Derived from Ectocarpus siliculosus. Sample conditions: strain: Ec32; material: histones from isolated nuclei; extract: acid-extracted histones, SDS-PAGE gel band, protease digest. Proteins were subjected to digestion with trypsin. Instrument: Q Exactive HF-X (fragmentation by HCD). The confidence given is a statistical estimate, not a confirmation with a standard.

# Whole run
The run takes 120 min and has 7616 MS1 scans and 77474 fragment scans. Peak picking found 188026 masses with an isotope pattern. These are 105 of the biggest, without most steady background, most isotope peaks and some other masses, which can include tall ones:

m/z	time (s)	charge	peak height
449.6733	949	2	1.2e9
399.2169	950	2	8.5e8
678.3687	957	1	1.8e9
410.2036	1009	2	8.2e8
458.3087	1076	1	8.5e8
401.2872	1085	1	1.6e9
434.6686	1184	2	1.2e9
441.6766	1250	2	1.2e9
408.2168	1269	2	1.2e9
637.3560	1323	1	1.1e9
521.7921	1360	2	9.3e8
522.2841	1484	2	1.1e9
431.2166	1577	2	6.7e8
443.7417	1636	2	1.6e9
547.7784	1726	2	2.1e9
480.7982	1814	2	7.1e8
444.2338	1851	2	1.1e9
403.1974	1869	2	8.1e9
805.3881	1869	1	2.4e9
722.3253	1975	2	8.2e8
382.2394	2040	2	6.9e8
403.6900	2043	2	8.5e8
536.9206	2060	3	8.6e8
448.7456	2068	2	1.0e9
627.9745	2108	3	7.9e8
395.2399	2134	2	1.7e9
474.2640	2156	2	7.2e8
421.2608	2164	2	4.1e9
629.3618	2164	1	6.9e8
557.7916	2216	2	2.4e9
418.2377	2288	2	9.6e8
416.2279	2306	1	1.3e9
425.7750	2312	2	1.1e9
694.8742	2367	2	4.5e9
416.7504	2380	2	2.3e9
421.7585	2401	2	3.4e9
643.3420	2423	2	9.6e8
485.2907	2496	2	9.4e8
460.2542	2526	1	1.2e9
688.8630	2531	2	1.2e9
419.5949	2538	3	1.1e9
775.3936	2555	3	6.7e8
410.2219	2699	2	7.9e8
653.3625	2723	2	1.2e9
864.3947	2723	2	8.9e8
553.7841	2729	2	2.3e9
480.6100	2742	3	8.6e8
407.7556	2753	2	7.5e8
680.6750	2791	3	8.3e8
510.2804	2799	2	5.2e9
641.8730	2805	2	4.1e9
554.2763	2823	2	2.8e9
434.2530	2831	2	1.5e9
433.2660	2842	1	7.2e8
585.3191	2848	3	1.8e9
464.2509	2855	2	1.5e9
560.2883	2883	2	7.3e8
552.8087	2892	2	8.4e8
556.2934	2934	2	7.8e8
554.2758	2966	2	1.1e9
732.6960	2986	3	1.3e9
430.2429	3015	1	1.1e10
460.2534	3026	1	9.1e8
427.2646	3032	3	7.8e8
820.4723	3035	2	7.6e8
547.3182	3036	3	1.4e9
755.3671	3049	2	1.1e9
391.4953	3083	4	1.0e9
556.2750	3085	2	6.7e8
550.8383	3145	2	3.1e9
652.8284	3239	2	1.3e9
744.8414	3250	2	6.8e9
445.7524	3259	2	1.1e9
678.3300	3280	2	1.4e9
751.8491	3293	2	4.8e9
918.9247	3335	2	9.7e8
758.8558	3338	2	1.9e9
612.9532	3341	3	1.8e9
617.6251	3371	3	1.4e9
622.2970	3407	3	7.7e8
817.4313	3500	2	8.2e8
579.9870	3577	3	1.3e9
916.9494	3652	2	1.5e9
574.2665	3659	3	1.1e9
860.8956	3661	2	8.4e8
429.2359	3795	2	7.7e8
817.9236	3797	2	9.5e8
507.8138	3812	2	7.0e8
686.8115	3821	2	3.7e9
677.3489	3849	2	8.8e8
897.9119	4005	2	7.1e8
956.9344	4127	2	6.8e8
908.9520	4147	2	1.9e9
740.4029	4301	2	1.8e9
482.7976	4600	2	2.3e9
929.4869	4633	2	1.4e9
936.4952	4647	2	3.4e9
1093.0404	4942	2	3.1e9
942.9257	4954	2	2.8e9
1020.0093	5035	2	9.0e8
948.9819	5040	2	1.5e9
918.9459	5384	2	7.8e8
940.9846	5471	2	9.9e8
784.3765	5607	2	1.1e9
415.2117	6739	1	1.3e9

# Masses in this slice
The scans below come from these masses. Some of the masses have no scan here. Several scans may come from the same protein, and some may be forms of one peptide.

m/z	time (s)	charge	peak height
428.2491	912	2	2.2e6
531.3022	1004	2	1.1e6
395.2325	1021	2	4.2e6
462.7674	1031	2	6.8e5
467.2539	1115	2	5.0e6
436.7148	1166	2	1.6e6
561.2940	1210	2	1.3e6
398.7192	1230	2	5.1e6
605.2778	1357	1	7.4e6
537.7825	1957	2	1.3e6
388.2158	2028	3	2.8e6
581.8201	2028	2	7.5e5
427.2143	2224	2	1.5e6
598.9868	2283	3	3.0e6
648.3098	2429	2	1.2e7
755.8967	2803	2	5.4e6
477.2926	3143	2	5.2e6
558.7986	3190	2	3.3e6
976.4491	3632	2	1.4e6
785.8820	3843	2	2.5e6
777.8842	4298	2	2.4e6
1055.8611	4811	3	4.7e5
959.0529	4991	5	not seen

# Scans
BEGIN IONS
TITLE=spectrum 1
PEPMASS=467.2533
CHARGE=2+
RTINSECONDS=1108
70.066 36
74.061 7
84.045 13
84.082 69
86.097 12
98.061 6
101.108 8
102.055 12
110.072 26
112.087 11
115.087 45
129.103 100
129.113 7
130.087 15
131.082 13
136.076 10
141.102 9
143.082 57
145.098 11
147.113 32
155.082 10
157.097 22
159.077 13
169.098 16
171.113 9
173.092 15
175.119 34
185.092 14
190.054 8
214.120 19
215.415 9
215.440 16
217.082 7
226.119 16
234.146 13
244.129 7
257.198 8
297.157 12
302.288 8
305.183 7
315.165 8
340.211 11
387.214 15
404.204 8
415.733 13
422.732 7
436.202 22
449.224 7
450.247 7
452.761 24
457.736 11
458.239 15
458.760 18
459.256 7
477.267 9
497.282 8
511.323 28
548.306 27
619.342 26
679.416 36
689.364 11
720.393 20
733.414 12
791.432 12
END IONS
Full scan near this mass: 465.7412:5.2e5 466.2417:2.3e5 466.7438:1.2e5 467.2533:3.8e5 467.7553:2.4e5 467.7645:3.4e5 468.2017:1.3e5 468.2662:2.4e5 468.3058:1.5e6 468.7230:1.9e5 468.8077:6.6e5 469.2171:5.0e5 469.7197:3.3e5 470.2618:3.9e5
Assignment: AAATAATAASK
Reliability: 0.99
Protein: Uncharacterized protein (Esi_0163_0073, D7FM50)
Peak assignments: 129.103 (y1-H2O), 84.082 (imm K-NH3), 143.082 (b2), 115.087 (a2), 147.113 (y1), 548.306 (y6), 619.342 (y7), 720.393 (y8), 214.120 (b3), 226.119 (internal AAT-H2O), 130.087 (y1-NH3), 387.214 (y9-H2O++), 234.146 (y2), 791.432 (y9), 297.157 (b4-H2O), 477.267 (y5), 101.108 (imm K), 315.165 (b4), 459.256 (y5-H2O), 74.061 (imm T), 422.732 (y10-H2O++), 305.183 (y3), 244.129 (internal AAT)

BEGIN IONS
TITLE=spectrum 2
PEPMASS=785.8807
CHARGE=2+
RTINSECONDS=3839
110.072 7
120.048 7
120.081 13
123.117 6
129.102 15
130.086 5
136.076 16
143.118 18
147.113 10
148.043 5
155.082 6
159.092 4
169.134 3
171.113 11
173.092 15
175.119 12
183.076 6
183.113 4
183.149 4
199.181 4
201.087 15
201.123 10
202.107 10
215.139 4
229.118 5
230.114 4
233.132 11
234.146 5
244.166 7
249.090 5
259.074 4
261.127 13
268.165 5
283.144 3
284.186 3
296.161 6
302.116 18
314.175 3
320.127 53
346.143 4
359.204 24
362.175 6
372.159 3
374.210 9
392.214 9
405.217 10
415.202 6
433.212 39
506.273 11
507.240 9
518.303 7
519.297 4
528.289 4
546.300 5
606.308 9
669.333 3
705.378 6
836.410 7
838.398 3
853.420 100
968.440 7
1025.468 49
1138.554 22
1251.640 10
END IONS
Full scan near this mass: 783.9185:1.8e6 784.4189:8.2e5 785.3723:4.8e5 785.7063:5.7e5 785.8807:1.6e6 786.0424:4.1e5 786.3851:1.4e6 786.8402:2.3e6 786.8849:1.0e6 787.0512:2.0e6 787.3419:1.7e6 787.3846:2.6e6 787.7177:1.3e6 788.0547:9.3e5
Assignment: ATM(+15.99)LIGDPSYFPSR
Reliability: 0.99
Protein: Rab GDP dissociation inhibitor (GDIC1, D8LRP8)
Peak assignments: 853.420 (y7), 320.127 (b3), 1025.468 (y9), 433.212 (b4), 359.204 (y3), 1138.554 (y10), 143.118 (internal IG-CO), 302.116 (b3-H2O), 136.076 (imm Y), 173.092 (b2), 120.081 (imm F), 261.127 (internal M(+15.99)L), 175.119 (y1), 171.113 (internal IG), 233.132 (internal M(+15.99)L-CO), 506.273 (y4), 405.217 (a4), 1251.640 (y11), 374.210 (internal M(+15.99)LI), 968.440 (y8), 518.303 (a5), 155.082 (b2-H2O), 415.202 (b4-H2O), 362.175 (internal TM(+15.99)L), 249.090 (internal TM(+15.99)), 546.300 (b5), 528.289 (b5-H2O), 669.333 (y5)
Probably co-isolated: EALMTTVHAM(+15.99)TATQM(+15.99)VVDGTSK [z=3] - 147.113 (y1), 201.087 (b2), 234.146 (y2), 392.214 (y4), 507.240 (y5), 606.308 (y6), 705.378 (y7)

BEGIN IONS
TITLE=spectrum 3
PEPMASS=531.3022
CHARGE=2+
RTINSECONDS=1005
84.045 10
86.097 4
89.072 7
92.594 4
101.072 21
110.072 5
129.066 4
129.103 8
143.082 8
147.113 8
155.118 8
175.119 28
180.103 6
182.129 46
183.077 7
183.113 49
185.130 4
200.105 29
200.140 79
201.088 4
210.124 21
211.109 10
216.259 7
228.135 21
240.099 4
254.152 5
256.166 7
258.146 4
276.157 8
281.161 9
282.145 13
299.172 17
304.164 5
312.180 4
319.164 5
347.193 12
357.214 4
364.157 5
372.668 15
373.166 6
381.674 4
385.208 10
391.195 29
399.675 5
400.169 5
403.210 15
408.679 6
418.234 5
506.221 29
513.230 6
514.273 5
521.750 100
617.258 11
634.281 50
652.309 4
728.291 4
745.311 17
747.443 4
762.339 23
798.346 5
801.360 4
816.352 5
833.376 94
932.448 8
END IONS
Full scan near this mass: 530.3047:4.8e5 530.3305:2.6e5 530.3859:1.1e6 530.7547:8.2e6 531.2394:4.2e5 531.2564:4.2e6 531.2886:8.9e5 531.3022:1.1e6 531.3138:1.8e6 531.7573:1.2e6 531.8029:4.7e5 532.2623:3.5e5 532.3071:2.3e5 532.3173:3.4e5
Against scan 1, this peptide measures about 128.10 Da heavier. Shared peaks include scan 1's b2 and y1. Shifted by that mass: scan 1's y7 to 747.443 (y8 here).
Assignment: AAATAATAASKK
Reliability: 0.55
Protein: Uncharacterized protein (Esi_0163_0073, D7FM50), if the peptide is right
Peak assignments: 147.113 (y1), 143.082 (b2), 129.103 (y1-H2O), 747.443 (y8)
Probably co-isolated: QVAQQDSER [z=2] - 175.119 (y1), 228.135 (b2), 299.172 (b3), 391.195 (y3), 506.221 (y4), 634.281 (y5), 762.339 (y6), 833.376 (y7), 932.448 (y8)

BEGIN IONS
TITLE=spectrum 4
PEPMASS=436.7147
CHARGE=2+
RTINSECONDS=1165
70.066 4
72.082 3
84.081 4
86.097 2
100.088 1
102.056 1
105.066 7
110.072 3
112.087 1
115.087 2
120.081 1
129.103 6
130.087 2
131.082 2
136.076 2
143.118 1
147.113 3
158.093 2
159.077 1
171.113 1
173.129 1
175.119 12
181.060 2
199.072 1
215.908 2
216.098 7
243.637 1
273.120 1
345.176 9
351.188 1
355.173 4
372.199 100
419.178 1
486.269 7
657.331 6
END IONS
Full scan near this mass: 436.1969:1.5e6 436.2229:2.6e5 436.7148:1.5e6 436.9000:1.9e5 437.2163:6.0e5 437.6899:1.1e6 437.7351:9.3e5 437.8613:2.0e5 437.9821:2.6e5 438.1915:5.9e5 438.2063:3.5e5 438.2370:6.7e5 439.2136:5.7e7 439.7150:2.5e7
Assignment: SQGNPVDR
Reliability: 0.98
Protein: Uncharacterized protein (Esi_0163_0073, D7FM50)
Peak assignments: 175.119 (y1), 216.098 (b2), 486.269 (y4), 657.331 (y6), 70.066 (imm P), 72.082 (imm V), 158.093 (y1-NH3), 273.120 (b3), 199.072 (b2-NH3), 112.087 (imm R-NH3), 243.637 (y4++)

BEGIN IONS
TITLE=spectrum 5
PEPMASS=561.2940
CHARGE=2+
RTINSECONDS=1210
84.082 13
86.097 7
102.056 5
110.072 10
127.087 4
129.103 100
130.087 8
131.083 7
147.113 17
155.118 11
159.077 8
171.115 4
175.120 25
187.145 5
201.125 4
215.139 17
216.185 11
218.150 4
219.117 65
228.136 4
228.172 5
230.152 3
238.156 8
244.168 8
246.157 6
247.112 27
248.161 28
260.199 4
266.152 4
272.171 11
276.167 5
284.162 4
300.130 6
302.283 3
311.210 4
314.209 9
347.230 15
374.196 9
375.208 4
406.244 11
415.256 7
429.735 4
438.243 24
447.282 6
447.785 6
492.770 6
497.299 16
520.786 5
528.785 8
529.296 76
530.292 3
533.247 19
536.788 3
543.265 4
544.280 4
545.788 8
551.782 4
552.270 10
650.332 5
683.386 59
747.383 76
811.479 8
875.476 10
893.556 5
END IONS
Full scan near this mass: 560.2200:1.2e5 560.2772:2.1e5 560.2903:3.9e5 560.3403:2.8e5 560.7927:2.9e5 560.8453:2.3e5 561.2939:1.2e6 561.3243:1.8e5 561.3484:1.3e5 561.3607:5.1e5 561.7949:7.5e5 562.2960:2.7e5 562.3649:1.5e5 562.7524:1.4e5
Assignment: M(+15.99)VKPTGM(+15.99)VAR
Reliability: 0.70
Protein: Rab GDP dissociation inhibitor (GDIC1, D8LRP8), if the peptide is right
Peak assignments: 529.296 (precursor-CH4SO++), 747.383 (y7), 219.117 (a2), 683.386 (y7-CH4SO), 247.112 (b2), 175.120 (y1), 438.243 (y8++), 84.082 (imm K-NH3), 406.244 (y8-CH4SO++), 875.476 (y8), 374.196 (y7++), 811.479 (y8-CH4SO), 246.157 (y2), 650.332 (y6), 375.208 (b3), 311.210 (b3-CH4SO), 429.735 (y8-NH3++)

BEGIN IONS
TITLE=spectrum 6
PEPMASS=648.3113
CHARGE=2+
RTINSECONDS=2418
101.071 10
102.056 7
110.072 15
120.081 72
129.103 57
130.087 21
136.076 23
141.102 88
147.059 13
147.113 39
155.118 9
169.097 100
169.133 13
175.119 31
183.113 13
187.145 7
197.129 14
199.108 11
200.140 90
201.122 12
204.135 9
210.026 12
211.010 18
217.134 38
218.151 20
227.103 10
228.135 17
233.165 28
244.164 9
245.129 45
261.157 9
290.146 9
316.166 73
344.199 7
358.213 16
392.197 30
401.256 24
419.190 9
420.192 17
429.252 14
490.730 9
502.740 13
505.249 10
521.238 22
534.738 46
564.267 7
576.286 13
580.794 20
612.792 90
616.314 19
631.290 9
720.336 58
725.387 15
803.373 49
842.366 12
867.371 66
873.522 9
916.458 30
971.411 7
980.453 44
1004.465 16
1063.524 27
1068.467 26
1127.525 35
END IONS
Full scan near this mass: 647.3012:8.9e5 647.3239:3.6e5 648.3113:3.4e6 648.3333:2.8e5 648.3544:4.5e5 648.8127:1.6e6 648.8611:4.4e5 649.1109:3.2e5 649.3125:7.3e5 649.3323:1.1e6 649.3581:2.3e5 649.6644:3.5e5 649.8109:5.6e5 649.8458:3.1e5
Assignment: unidentified

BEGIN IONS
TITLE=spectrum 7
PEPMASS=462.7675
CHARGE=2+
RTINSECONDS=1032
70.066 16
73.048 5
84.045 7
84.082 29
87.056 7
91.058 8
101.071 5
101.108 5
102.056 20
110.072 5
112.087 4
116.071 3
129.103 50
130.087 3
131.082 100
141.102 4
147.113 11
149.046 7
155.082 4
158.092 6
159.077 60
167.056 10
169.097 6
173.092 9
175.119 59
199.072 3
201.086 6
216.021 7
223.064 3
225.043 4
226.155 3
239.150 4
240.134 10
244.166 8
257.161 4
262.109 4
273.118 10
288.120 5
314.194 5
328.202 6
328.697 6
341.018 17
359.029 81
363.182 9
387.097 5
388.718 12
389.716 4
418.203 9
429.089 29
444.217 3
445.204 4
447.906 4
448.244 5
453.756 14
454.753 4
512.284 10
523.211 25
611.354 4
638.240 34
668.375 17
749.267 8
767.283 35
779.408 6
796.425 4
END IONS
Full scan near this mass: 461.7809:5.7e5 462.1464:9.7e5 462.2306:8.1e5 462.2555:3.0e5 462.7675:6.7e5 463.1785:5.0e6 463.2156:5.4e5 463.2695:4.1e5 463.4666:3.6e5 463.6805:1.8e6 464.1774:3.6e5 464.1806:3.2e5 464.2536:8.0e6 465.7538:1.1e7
Assignment: KQGVGPGGPK
Reliability: 0.90
Protein: Uncharacterized protein (Esi_0163_0073, D7FM50)
Peak assignments: 129.103 (y1-H2O), 84.082 (imm K-NH3), 668.375 (y8), 70.066 (imm P), 453.756 (precursor-H2O++), 147.113 (y1), 512.284 (y6), 240.134 (b2-NH3), 244.166 (y2), 84.045 (imm Q-NH3), 779.408 (y9-NH3), 101.108 (a1), 101.071 (imm Q), 257.161 (b2), 796.425 (y9), 239.150 (b2-H2O), 389.716 (b9++), 611.354 (y7), 226.155 (y2-H2O), 130.087 (y1-NH3)

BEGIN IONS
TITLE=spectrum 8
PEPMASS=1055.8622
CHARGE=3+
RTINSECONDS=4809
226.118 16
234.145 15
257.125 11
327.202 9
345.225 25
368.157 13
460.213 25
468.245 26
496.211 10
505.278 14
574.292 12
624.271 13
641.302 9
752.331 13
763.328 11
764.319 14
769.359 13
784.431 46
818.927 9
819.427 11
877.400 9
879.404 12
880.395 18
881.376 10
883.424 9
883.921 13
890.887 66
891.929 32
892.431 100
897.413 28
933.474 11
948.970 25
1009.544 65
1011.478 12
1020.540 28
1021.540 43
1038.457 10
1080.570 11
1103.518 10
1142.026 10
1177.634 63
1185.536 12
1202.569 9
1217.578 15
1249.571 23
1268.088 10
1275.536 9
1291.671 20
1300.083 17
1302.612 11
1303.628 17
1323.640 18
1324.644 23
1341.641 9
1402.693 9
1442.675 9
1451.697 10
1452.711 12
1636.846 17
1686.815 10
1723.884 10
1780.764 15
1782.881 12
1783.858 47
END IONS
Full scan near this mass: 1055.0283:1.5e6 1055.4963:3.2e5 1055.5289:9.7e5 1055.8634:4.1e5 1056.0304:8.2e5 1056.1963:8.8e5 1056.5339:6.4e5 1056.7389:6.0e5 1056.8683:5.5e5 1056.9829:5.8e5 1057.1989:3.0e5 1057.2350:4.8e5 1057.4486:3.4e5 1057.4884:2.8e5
Assignment: QQQQQQQPTSFLSPTFNPAPQPINN(+0.98)GLR
Reliability: 0.85
Could also be: QQQQQQQPTSFLSPTFNPAPQPIN(+0.98)NGLR [0.05]
The peaks do not settle the modification site.
Protein: Uncharacterized protein (Esi_0163_0073, D7FM50)
Peak assignments under the best match: 1009.544 (y9), 1177.634 (y11), 784.431 (y7), 897.413 (b7), 345.225 (y3), 1291.671 (y12), 880.395 (b7-NH3), 1636.846 (y15), 505.278 (y9++), 752.331 (b6-NH3), 624.271 (b5-NH3), 368.157 (b3-NH3), 769.359 (b6), 879.404 (b7-H2O), 574.292 (y5), 257.125 (b2), 819.427 (y15++ M+1), 1080.570 (y10), 496.211 (b4-NH3), 1723.884 (y16), 818.927 (y15++), 641.302 (b5)

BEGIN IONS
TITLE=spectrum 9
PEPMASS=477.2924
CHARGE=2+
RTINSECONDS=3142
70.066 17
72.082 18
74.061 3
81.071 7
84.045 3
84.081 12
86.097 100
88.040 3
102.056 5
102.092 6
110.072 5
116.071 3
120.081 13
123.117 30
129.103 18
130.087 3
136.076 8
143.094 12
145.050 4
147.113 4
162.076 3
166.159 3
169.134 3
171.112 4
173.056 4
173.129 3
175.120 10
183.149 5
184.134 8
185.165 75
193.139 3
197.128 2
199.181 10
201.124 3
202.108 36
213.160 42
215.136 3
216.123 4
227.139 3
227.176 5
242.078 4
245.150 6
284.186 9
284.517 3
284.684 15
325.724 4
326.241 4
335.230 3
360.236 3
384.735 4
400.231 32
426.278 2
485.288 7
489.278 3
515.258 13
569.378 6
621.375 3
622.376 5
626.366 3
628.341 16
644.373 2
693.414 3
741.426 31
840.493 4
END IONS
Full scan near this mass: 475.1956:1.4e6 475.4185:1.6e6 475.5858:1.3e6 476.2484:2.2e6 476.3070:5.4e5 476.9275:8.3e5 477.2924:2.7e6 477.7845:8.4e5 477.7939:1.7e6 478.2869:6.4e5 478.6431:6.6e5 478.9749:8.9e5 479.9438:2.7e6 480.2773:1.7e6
Assignment: IVLLDQRP
Reliability: 0.99
Protein: Uncharacterized protein (Esi_0163_0073, D7FM50)
Peak assignments: 86.097 (imm L/I), 185.165 (a2), 213.160 (b2), 400.231 (y3), 741.426 (y6), 72.082 (imm V), 70.066 (imm P), 628.341 (y5), 515.258 (y4), 199.181 (internal LL-CO), 227.176 (internal LL), 840.493 (y7), 326.241 (b3), 88.040 (imm D), 84.045 (imm Q-NH3), 116.071 (y1)

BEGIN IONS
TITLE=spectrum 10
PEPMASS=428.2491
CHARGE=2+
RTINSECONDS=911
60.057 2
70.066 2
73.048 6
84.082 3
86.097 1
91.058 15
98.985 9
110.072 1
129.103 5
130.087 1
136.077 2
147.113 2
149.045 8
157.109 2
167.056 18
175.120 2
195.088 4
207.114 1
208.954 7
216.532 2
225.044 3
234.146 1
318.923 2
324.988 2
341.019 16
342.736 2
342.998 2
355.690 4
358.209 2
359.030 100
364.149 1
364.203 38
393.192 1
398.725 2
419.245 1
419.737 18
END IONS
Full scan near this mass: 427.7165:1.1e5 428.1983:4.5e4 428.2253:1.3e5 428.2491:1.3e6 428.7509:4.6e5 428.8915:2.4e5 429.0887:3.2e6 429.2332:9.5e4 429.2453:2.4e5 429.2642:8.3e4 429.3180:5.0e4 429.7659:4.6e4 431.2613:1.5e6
Assignment: RGGARPGGK
Reliability: 0.65
Protein: Uncharacterized protein (Esi_0163_0073, D7FM50), if the peptide is right
Peak assignments: 419.737 (precursor-NH3++), 129.103 (y1-H2O), 84.082 (imm K-NH3), 70.066 (imm P), 358.209 (y4), 147.113 (y1), 419.245 (precursor-H2O++), 130.087 (y1-NH3)

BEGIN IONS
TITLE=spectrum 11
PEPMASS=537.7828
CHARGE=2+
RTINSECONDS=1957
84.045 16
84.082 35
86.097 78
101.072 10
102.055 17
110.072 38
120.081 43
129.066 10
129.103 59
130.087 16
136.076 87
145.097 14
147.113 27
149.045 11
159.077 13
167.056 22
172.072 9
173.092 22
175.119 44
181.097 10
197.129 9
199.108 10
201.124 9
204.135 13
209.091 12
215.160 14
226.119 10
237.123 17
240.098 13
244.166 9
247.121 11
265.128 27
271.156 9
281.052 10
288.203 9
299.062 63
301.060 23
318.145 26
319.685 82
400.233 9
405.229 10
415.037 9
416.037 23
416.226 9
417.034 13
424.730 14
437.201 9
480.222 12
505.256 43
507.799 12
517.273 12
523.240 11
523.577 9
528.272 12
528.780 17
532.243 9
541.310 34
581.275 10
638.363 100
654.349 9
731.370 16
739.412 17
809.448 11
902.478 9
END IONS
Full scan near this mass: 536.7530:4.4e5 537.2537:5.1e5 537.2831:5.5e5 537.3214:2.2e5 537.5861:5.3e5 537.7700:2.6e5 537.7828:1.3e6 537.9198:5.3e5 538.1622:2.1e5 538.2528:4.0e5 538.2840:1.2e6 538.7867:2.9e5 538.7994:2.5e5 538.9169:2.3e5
Assignment: ATYTPPAPTR
Reliability: 0.99
Protein: Uncharacterized protein (Esi_0163_0073, D7FM50)
Peak assignments: 638.363 (y6), 136.076 (imm Y), 319.685 (y6++), 175.119 (y1), 541.310 (y5), 318.145 (b3-H2O), 173.092 (b2), 739.412 (y7), 528.780 (precursor-H2O++), 145.097 (a2), 271.156 (y5++), 902.478 (y8), 437.201 (b4)

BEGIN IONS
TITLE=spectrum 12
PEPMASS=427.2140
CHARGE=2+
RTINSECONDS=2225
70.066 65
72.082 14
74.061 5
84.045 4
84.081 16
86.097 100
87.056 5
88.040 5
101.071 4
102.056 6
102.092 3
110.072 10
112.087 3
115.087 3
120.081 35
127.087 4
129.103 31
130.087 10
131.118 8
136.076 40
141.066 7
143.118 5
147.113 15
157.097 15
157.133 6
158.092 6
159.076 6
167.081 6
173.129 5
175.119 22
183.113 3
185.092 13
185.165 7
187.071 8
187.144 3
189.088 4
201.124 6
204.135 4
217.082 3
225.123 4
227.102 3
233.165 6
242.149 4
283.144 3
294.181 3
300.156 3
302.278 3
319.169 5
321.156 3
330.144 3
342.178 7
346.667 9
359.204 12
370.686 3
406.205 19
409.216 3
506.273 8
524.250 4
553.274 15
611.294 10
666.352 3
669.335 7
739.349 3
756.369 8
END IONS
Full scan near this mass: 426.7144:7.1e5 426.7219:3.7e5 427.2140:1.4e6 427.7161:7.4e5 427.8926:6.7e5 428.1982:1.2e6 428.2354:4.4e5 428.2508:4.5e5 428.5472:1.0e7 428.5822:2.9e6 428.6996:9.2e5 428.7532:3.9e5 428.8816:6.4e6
Compared with scan 2, this peptide measures about 717.33 Da lighter. Recurring here: scan 2's y1, y3, y4 and y5.
Assignment: PSYFPSR
Reliability: 0.98
Protein: Rab GDP dissociation inhibitor (GDIC1, D8LRP8)
Peak assignments: 70.066 (imm P), 136.076 (imm Y), 120.081 (imm F), 175.119 (y1), 157.097 (a2), 185.092 (b2), 359.204 (y3), 756.369 (y6), 506.273 (y4), 669.335 (y5), 342.178 (y3-NH3), 167.081 (b2-H2O), 158.092 (y1-NH3), 739.349 (y6-NH3), 330.144 (b3-H2O), 112.087 (imm R-NH3)

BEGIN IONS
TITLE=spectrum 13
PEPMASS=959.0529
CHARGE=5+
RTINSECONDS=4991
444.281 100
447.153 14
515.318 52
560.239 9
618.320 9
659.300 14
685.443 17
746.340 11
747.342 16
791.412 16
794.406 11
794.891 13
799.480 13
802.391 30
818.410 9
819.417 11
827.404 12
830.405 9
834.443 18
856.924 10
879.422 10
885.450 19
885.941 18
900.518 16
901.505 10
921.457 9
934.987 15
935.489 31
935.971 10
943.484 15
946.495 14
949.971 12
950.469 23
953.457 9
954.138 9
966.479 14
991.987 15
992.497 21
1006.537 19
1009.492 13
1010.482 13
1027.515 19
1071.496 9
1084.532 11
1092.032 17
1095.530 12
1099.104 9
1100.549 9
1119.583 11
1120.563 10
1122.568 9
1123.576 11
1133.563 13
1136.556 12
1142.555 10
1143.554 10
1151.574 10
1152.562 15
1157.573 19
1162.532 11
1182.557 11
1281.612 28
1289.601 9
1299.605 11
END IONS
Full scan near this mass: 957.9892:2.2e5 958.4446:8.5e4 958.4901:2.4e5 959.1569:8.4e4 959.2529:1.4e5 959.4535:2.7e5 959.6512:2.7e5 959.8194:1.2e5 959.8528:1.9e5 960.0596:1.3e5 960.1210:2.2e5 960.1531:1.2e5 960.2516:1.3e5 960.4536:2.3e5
Assignment: none found

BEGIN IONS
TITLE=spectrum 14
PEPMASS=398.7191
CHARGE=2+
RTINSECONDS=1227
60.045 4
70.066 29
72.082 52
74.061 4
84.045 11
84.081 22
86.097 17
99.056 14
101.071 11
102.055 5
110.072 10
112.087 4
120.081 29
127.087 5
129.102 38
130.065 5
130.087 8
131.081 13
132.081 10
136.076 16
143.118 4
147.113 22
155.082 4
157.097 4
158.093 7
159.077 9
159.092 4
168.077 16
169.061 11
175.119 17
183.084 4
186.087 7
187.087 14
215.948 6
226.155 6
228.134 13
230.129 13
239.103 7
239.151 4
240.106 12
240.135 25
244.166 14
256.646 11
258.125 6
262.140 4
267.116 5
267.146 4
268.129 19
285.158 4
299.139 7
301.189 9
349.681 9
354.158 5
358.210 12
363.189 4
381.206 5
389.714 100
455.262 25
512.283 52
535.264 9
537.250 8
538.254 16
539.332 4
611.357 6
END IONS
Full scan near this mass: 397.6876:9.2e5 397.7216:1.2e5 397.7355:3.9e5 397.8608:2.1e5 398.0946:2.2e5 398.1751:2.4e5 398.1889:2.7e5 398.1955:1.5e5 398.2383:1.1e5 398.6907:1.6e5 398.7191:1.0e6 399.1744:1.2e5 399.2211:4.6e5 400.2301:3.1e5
Compared with scan 7, the neutral mass is about 128.10 Da lighter. Recurring here: scan 7's y1, y2, y6 and y7.
Assignment: QGVGPGGPK
Reliability: 0.99
Protein: Uncharacterized protein (Esi_0163_0073, D7FM50)
Peak assignments: 389.714 (precursor-H2O++), 512.283 (y6), 72.082 (imm V), 129.102 (y1-H2O), 70.066 (imm P), 455.262 (y5), 147.113 (y1), 84.081 (imm K-NH3), 268.129 (b3-NH3), 168.077 (b2-H2O), 244.166 (y2), 228.134 (y5++), 358.210 (y4), 256.646 (y6++), 101.071 (a1), 84.045 (imm Q-NH3), 169.061 (b2-NH3), 301.189 (y3), 535.264 (b7-H2O), 130.087 (y1-NH3), 186.087 (b2), 158.093 (a2), 226.155 (y2-H2O), 611.357 (y7), 127.087 (internal GP-CO), 155.082 (internal GP), 285.158 (b3), 157.097 (internal GV), 267.146 (b3-H2O)

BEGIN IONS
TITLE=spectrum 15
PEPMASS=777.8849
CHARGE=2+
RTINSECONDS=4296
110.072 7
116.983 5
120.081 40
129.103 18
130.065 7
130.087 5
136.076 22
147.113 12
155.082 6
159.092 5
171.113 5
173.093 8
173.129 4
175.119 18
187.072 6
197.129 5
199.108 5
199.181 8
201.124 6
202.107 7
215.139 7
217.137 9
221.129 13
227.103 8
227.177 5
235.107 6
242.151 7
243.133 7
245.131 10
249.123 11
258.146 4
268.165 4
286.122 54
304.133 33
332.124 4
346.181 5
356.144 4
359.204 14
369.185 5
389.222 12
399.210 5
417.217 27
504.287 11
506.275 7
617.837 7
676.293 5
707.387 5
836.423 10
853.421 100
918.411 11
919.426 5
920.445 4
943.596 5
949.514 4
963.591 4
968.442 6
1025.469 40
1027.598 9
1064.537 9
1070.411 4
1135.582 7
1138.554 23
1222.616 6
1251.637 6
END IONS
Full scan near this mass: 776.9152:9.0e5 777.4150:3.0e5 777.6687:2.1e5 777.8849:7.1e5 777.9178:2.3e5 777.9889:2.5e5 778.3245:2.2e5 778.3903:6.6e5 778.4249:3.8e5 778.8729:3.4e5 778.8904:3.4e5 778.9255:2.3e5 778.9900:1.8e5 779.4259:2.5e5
Against scan 2, the neutral mass is about 15.99 Da lighter. Recurring here: that scan's y1, y3, y4, y7, y8, y9, y10 and y11. Moved by the same mass: that scan's b3 to 304.133, b4 to 417.217.
Assignment: ATMLIGDPSYFPSR
Reliability: 0.99
Protein: Rab GDP dissociation inhibitor (GDIC1, D8LRP8)
Peak assignments: 853.421 (y7), 286.122 (b3-H2O), 120.081 (imm F), 1025.469 (y9), 304.133 (b3), 417.217 (b4), 1138.554 (y10), 136.076 (imm Y), 175.119 (y1), 359.204 (y3), 389.222 (a4), 245.131 (internal ML), 217.137 (internal ML-CO), 173.093 (b2), 199.181 (internal LI-CO), 506.275 (y4), 968.442 (y8), 1251.637 (y11), 155.082 (b2-H2O), 171.113 (internal IG), 346.181 (internal TML), 399.210 (b4-H2O), 227.177 (internal LI)

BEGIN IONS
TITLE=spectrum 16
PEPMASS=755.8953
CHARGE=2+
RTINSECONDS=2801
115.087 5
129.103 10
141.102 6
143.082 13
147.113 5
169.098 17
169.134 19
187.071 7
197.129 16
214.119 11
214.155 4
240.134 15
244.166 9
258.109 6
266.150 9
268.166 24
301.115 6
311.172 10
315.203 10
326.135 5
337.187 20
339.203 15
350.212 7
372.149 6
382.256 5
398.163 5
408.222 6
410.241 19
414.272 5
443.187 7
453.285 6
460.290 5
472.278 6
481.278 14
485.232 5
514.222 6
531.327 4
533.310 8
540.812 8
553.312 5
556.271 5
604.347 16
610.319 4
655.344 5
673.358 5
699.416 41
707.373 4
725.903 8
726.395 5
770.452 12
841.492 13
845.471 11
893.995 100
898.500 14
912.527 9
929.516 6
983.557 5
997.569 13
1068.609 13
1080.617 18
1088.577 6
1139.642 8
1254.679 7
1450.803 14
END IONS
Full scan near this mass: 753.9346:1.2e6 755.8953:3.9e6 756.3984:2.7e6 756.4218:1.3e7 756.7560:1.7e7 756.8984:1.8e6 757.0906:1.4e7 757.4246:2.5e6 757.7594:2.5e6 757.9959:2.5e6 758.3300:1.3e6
Assignment: GGGEAAAVDAQAVVAPK
Reliability: 0.90
Protein: Uncharacterized protein (Esi_0163_0073, D7FM50)
Peak assignments: 898.500 (y9), 997.569 (y10), 1068.609 (y11), 315.203 (y3), 129.103 (y1-H2O), 244.166 (y2), 1139.642 (y12), 443.187 (b6), 301.115 (b4), 372.149 (b5), 514.222 (b7), 147.113 (y1), 414.272 (y4)
Probably co-isolated: AAAPVAPPAAPVSSPAAAAPAAGAGKK [z=3] - 143.082 (b2), 214.119 (b3), 311.172 (b4), 410.241 (b5), 460.290 (y5), 481.278 (b6), 531.327 (y6), 699.416 (y8), 770.452 (y9), 841.492 (y10), 912.527 (y11), 1080.617 (y13), 1254.679 (y15), 1450.803 (y17)

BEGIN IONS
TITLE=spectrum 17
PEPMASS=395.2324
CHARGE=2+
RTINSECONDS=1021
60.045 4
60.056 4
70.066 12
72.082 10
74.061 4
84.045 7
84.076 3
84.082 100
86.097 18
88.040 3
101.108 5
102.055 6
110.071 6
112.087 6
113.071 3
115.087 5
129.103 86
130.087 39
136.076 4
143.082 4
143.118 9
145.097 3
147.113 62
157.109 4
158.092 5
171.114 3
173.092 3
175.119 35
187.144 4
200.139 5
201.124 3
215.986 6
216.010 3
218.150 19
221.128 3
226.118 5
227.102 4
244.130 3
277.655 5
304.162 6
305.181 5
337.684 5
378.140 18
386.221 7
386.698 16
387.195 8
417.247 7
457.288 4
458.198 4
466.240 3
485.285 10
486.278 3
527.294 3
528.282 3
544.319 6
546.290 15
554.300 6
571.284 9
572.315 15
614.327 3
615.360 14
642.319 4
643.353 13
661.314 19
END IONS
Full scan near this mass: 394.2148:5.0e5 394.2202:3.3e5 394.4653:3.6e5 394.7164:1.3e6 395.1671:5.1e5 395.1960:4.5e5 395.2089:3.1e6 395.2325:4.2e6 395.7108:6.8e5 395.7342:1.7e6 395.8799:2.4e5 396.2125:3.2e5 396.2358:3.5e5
Assignment: RGISASAK
Reliability: 0.45
Protein: Uncharacterized protein (Esi_0163_0073, D7FM50), if the peptide is right
Peak assignments: 84.082 (imm K-NH3), 129.103 (y1-H2O), 147.113 (y1), 130.087 (y1-NH3), 218.150 (y2), 86.097 (imm L/I), 572.315 (b6), 615.360 (a7), 643.353 (b7), 485.285 (b5), 544.319 (a6), 112.087 (imm R-NH3), 554.300 (b6-H2O), 101.108 (imm K), 305.181 (y3), 277.655 (b6-H2O++), 200.139 (y2-H2O), 457.288 (a5), 60.045 (imm S), 201.124 (y2-NH3)

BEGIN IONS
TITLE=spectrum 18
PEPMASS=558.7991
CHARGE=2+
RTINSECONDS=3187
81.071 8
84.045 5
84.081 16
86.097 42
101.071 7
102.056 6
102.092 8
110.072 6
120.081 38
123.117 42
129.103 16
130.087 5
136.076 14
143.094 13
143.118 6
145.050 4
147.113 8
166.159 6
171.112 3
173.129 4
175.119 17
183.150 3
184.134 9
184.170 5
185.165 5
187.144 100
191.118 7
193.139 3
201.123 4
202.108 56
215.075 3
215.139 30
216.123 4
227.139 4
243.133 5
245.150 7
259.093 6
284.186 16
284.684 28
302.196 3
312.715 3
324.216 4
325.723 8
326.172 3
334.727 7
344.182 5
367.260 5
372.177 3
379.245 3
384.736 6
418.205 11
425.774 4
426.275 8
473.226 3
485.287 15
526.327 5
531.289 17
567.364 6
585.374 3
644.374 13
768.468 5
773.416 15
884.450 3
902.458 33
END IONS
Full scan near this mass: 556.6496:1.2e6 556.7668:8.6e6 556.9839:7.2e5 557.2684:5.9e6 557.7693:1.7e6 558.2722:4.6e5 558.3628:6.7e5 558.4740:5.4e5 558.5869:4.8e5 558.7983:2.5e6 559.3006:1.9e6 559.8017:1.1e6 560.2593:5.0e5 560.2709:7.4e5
Assignment: TLEEIINER
Reliability: 0.99
Protein: Uncharacterized protein (Esi_0163_0073, D7FM50)
Peak assignments: 187.144 (a2), 86.097 (imm L/I), 902.458 (y7), 215.139 (b2), 531.289 (y4), 175.119 (y1), 773.416 (y6), 644.374 (y5), 418.205 (y3), 102.056 (imm E), 84.045 (imm E-H2O), 344.182 (b3), 473.226 (b4), 884.450 (y7-H2O), 326.172 (b3-H2O), 372.177 (internal LEE)

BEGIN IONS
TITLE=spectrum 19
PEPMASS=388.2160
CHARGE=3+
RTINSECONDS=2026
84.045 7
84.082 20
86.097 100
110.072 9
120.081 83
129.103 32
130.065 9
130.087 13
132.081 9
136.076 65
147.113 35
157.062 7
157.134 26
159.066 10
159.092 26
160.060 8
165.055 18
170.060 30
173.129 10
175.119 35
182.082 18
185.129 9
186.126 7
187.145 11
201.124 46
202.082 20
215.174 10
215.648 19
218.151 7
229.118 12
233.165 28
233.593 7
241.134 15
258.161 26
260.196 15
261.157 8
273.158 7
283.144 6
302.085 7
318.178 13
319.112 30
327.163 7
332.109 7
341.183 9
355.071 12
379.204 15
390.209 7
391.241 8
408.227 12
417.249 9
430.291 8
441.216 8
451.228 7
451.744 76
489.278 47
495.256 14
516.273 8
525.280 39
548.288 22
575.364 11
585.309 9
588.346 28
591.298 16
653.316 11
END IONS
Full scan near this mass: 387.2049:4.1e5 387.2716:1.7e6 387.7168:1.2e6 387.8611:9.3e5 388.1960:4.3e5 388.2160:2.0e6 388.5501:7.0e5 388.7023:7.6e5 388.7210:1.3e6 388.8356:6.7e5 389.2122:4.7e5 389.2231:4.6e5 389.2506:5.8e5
Assignment: IFSGGVGDVRR
Reliability: 0.99
Protein: Uncharacterized protein (Esi_0163_0073, D7FM50)
Peak assignments: 86.097 (imm L/I), 120.081 (imm F), 451.744 (y9++), 525.280 (y10++), 175.119 (y1), 233.165 (a2), 202.082 (internal SGG), 215.648 (y3++), 408.227 (y8++), 585.309 (y5-NH3), 430.291 (y3), 516.273 (y10-H2O++), 261.157 (b2), 273.158 (y4++)

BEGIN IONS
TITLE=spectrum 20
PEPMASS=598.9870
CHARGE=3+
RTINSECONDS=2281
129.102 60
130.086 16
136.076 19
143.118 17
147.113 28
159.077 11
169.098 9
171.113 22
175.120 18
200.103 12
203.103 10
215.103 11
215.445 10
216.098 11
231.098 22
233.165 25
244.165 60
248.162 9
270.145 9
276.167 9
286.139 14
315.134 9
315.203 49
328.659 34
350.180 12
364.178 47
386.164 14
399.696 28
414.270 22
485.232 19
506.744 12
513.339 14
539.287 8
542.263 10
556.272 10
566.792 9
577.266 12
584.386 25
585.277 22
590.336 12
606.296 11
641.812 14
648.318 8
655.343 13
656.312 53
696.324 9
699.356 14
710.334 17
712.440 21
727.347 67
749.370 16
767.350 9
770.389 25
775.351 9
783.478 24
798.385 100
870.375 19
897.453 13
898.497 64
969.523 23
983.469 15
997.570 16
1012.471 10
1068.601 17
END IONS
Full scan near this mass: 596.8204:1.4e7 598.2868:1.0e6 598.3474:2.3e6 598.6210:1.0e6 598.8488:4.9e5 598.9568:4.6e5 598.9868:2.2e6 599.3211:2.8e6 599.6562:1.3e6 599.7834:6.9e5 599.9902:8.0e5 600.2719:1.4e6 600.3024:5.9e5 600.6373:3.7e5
Relative to scan 16, the neutral mass is about 284.16 Da heavier. Shared peaks include that scan's y1, y2, y3, y4, y9, y10 and y11. Shifted by that mass: that scan's b4 to 585.277 (b6 here), b5 to 656.312 (b7 here), b6 to 727.347 (b8 here), b7 to 798.385 (b9 here).
Assignment: QRGGGEAAAVDAQAVVAPK
Reliability: 0.99
Protein: Uncharacterized protein (Esi_0163_0073, D7FM50)
Peak assignments: 798.385 (b9), 727.347 (b8), 898.497 (y9), 244.165 (y2), 129.102 (y1-H2O), 656.312 (b7), 315.203 (y3), 364.178 (b8++), 328.659 (b7++), 147.113 (y1), 399.696 (b9++), 770.389 (a9), 783.478 (y8), 585.277 (b6), 414.270 (y4), 171.113 (internal AV), 712.440 (y7), 143.118 (internal AV-CO), 1068.601 (y11), 130.086 (y1-NH3), 997.570 (y10), 699.356 (a8), 513.339 (y5), 641.812 (b14++), 286.139 (internal AVD), 897.453 (b10), 200.103 (internal AQ), 506.744 (b11++), 606.296 (b13++), 215.103 (internal VD), 542.263 (b12++), 1012.471 (b11), 169.098 (internal AP)

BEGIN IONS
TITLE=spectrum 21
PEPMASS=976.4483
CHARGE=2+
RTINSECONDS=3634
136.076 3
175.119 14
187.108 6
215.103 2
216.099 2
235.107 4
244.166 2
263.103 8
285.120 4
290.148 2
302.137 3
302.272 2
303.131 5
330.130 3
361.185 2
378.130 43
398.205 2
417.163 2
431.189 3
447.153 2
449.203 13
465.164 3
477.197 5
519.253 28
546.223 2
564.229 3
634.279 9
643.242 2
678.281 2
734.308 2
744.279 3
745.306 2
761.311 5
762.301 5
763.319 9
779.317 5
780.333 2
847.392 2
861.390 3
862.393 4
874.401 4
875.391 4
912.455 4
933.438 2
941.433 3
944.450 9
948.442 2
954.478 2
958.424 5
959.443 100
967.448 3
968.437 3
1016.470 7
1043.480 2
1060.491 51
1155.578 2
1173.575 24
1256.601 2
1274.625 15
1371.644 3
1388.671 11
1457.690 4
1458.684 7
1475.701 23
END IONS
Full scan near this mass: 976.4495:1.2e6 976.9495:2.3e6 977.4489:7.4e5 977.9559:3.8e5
Assignment: FDDVSNTLTPVEDGTADR
Reliability: 0.99
Protein: Rab GDP dissociation inhibitor (GDIC1, D8LRP8)
Peak assignments: 959.443 (y9), 1060.491 (y10), 378.130 (b3), 519.253 (y5), 1173.575 (y11), 1475.701 (y14), 1274.625 (y12), 175.119 (y1), 449.203 (a4), 1388.671 (y13), 763.319 (y7), 634.279 (y6), 263.103 (b2), 1458.684 (y14-NH3), 187.108 (internal VS), 477.197 (b4), 779.317 (b7), 762.301 (b7-NH3), 303.131 (internal SNT), 761.311 (b7-H2O), 862.393 (y8), 235.107 (a2), 1457.690 (y14-H2O), 285.120 (internal SNT-H2O), 874.401 (b8-H2O), 564.229 (b5), 1371.644 (y13-NH3), 941.433 (y9-H2O), 330.130 (internal DDV), 967.448 (precursor-H2O++), 302.137 (internal DVS), 1256.601 (y12-H2O), 361.185 (y3), 290.148 (y2), 678.281 (b6), 215.103 (internal DV), 546.223 (b5-H2O), 216.099 (internal NT), 417.163 (internal DDVS), 745.306 (y7-H2O)

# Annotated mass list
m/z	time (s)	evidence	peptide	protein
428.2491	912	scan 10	RGGARPGGK (uncertain)	Uncharacterized protein (D7FM50), if the peptide is right
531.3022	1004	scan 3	AAATAATAASKK (uncertain)	Uncharacterized protein (D7FM50), if the peptide is right
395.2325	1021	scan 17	RGISASAK (only a guess)	Uncharacterized protein (D7FM50), if the peptide is right
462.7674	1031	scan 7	KQGVGPGGPK	Uncharacterized protein (D7FM50)
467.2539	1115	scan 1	AAATAATAASK	Uncharacterized protein (D7FM50)
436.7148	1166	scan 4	SQGNPVDR	Uncharacterized protein (D7FM50)
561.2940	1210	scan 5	M(+15.99)VKPTGM(+15.99)VAR (uncertain)	GDIC1, if the peptide is right
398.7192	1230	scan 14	QGVGPGGPK	Uncharacterized protein (D7FM50)
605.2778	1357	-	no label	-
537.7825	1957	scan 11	ATYTPPAPTR	Uncharacterized protein (D7FM50)
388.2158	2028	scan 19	IFSGGVGDVRR	Uncharacterized protein (D7FM50)
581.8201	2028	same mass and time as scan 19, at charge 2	IFSGGVGDVRR	Uncharacterized protein (D7FM50)
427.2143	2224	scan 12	PSYFPSR	GDIC1
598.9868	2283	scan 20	QRGGGEAAAVDAQAVVAPK	Uncharacterized protein (D7FM50)
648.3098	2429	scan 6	no label	-
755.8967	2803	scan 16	GGGEAAAVDAQAVVAPK	Uncharacterized protein (D7FM50)
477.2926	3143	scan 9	IVLLDQRP	Uncharacterized protein (D7FM50)
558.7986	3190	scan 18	TLEEIINER	Uncharacterized protein (D7FM50)
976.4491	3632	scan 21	FDDVSNTLTPVEDGTADR	GDIC1
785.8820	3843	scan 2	ATM(+15.99)LIGDPSYFPSR	GDIC1
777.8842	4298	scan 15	ATMLIGDPSYFPSR	GDIC1
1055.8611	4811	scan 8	QQQQQQQPTSFLSPTFNPAPQPINN(+0.98)GLR (site uncertain)	Uncharacterized protein (D7FM50)
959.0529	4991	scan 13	no label	-

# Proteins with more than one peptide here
- Scans 1, 4, 7, 8, 9, 11, 14, 16, 18, 19 and 20: 11 peptides of Uncharacterized protein (Esi_0163_0073, D7FM50). These scans cover residues 24-32, 126-136, 157-166, 211-229, 304-331, 339-348, 350-360, 369-376 and 425-432 of its 432 residues. Scans 3, 10 and 17 may belong here too.
- Scans 2, 12, 15 and 21: 3 peptides of Rab GDP dissociation inhibitor (GDIC1, D8LRP8). These scans cover residues 311-324 and 415-432 of its 477 residues. Scan 5 may belong here too.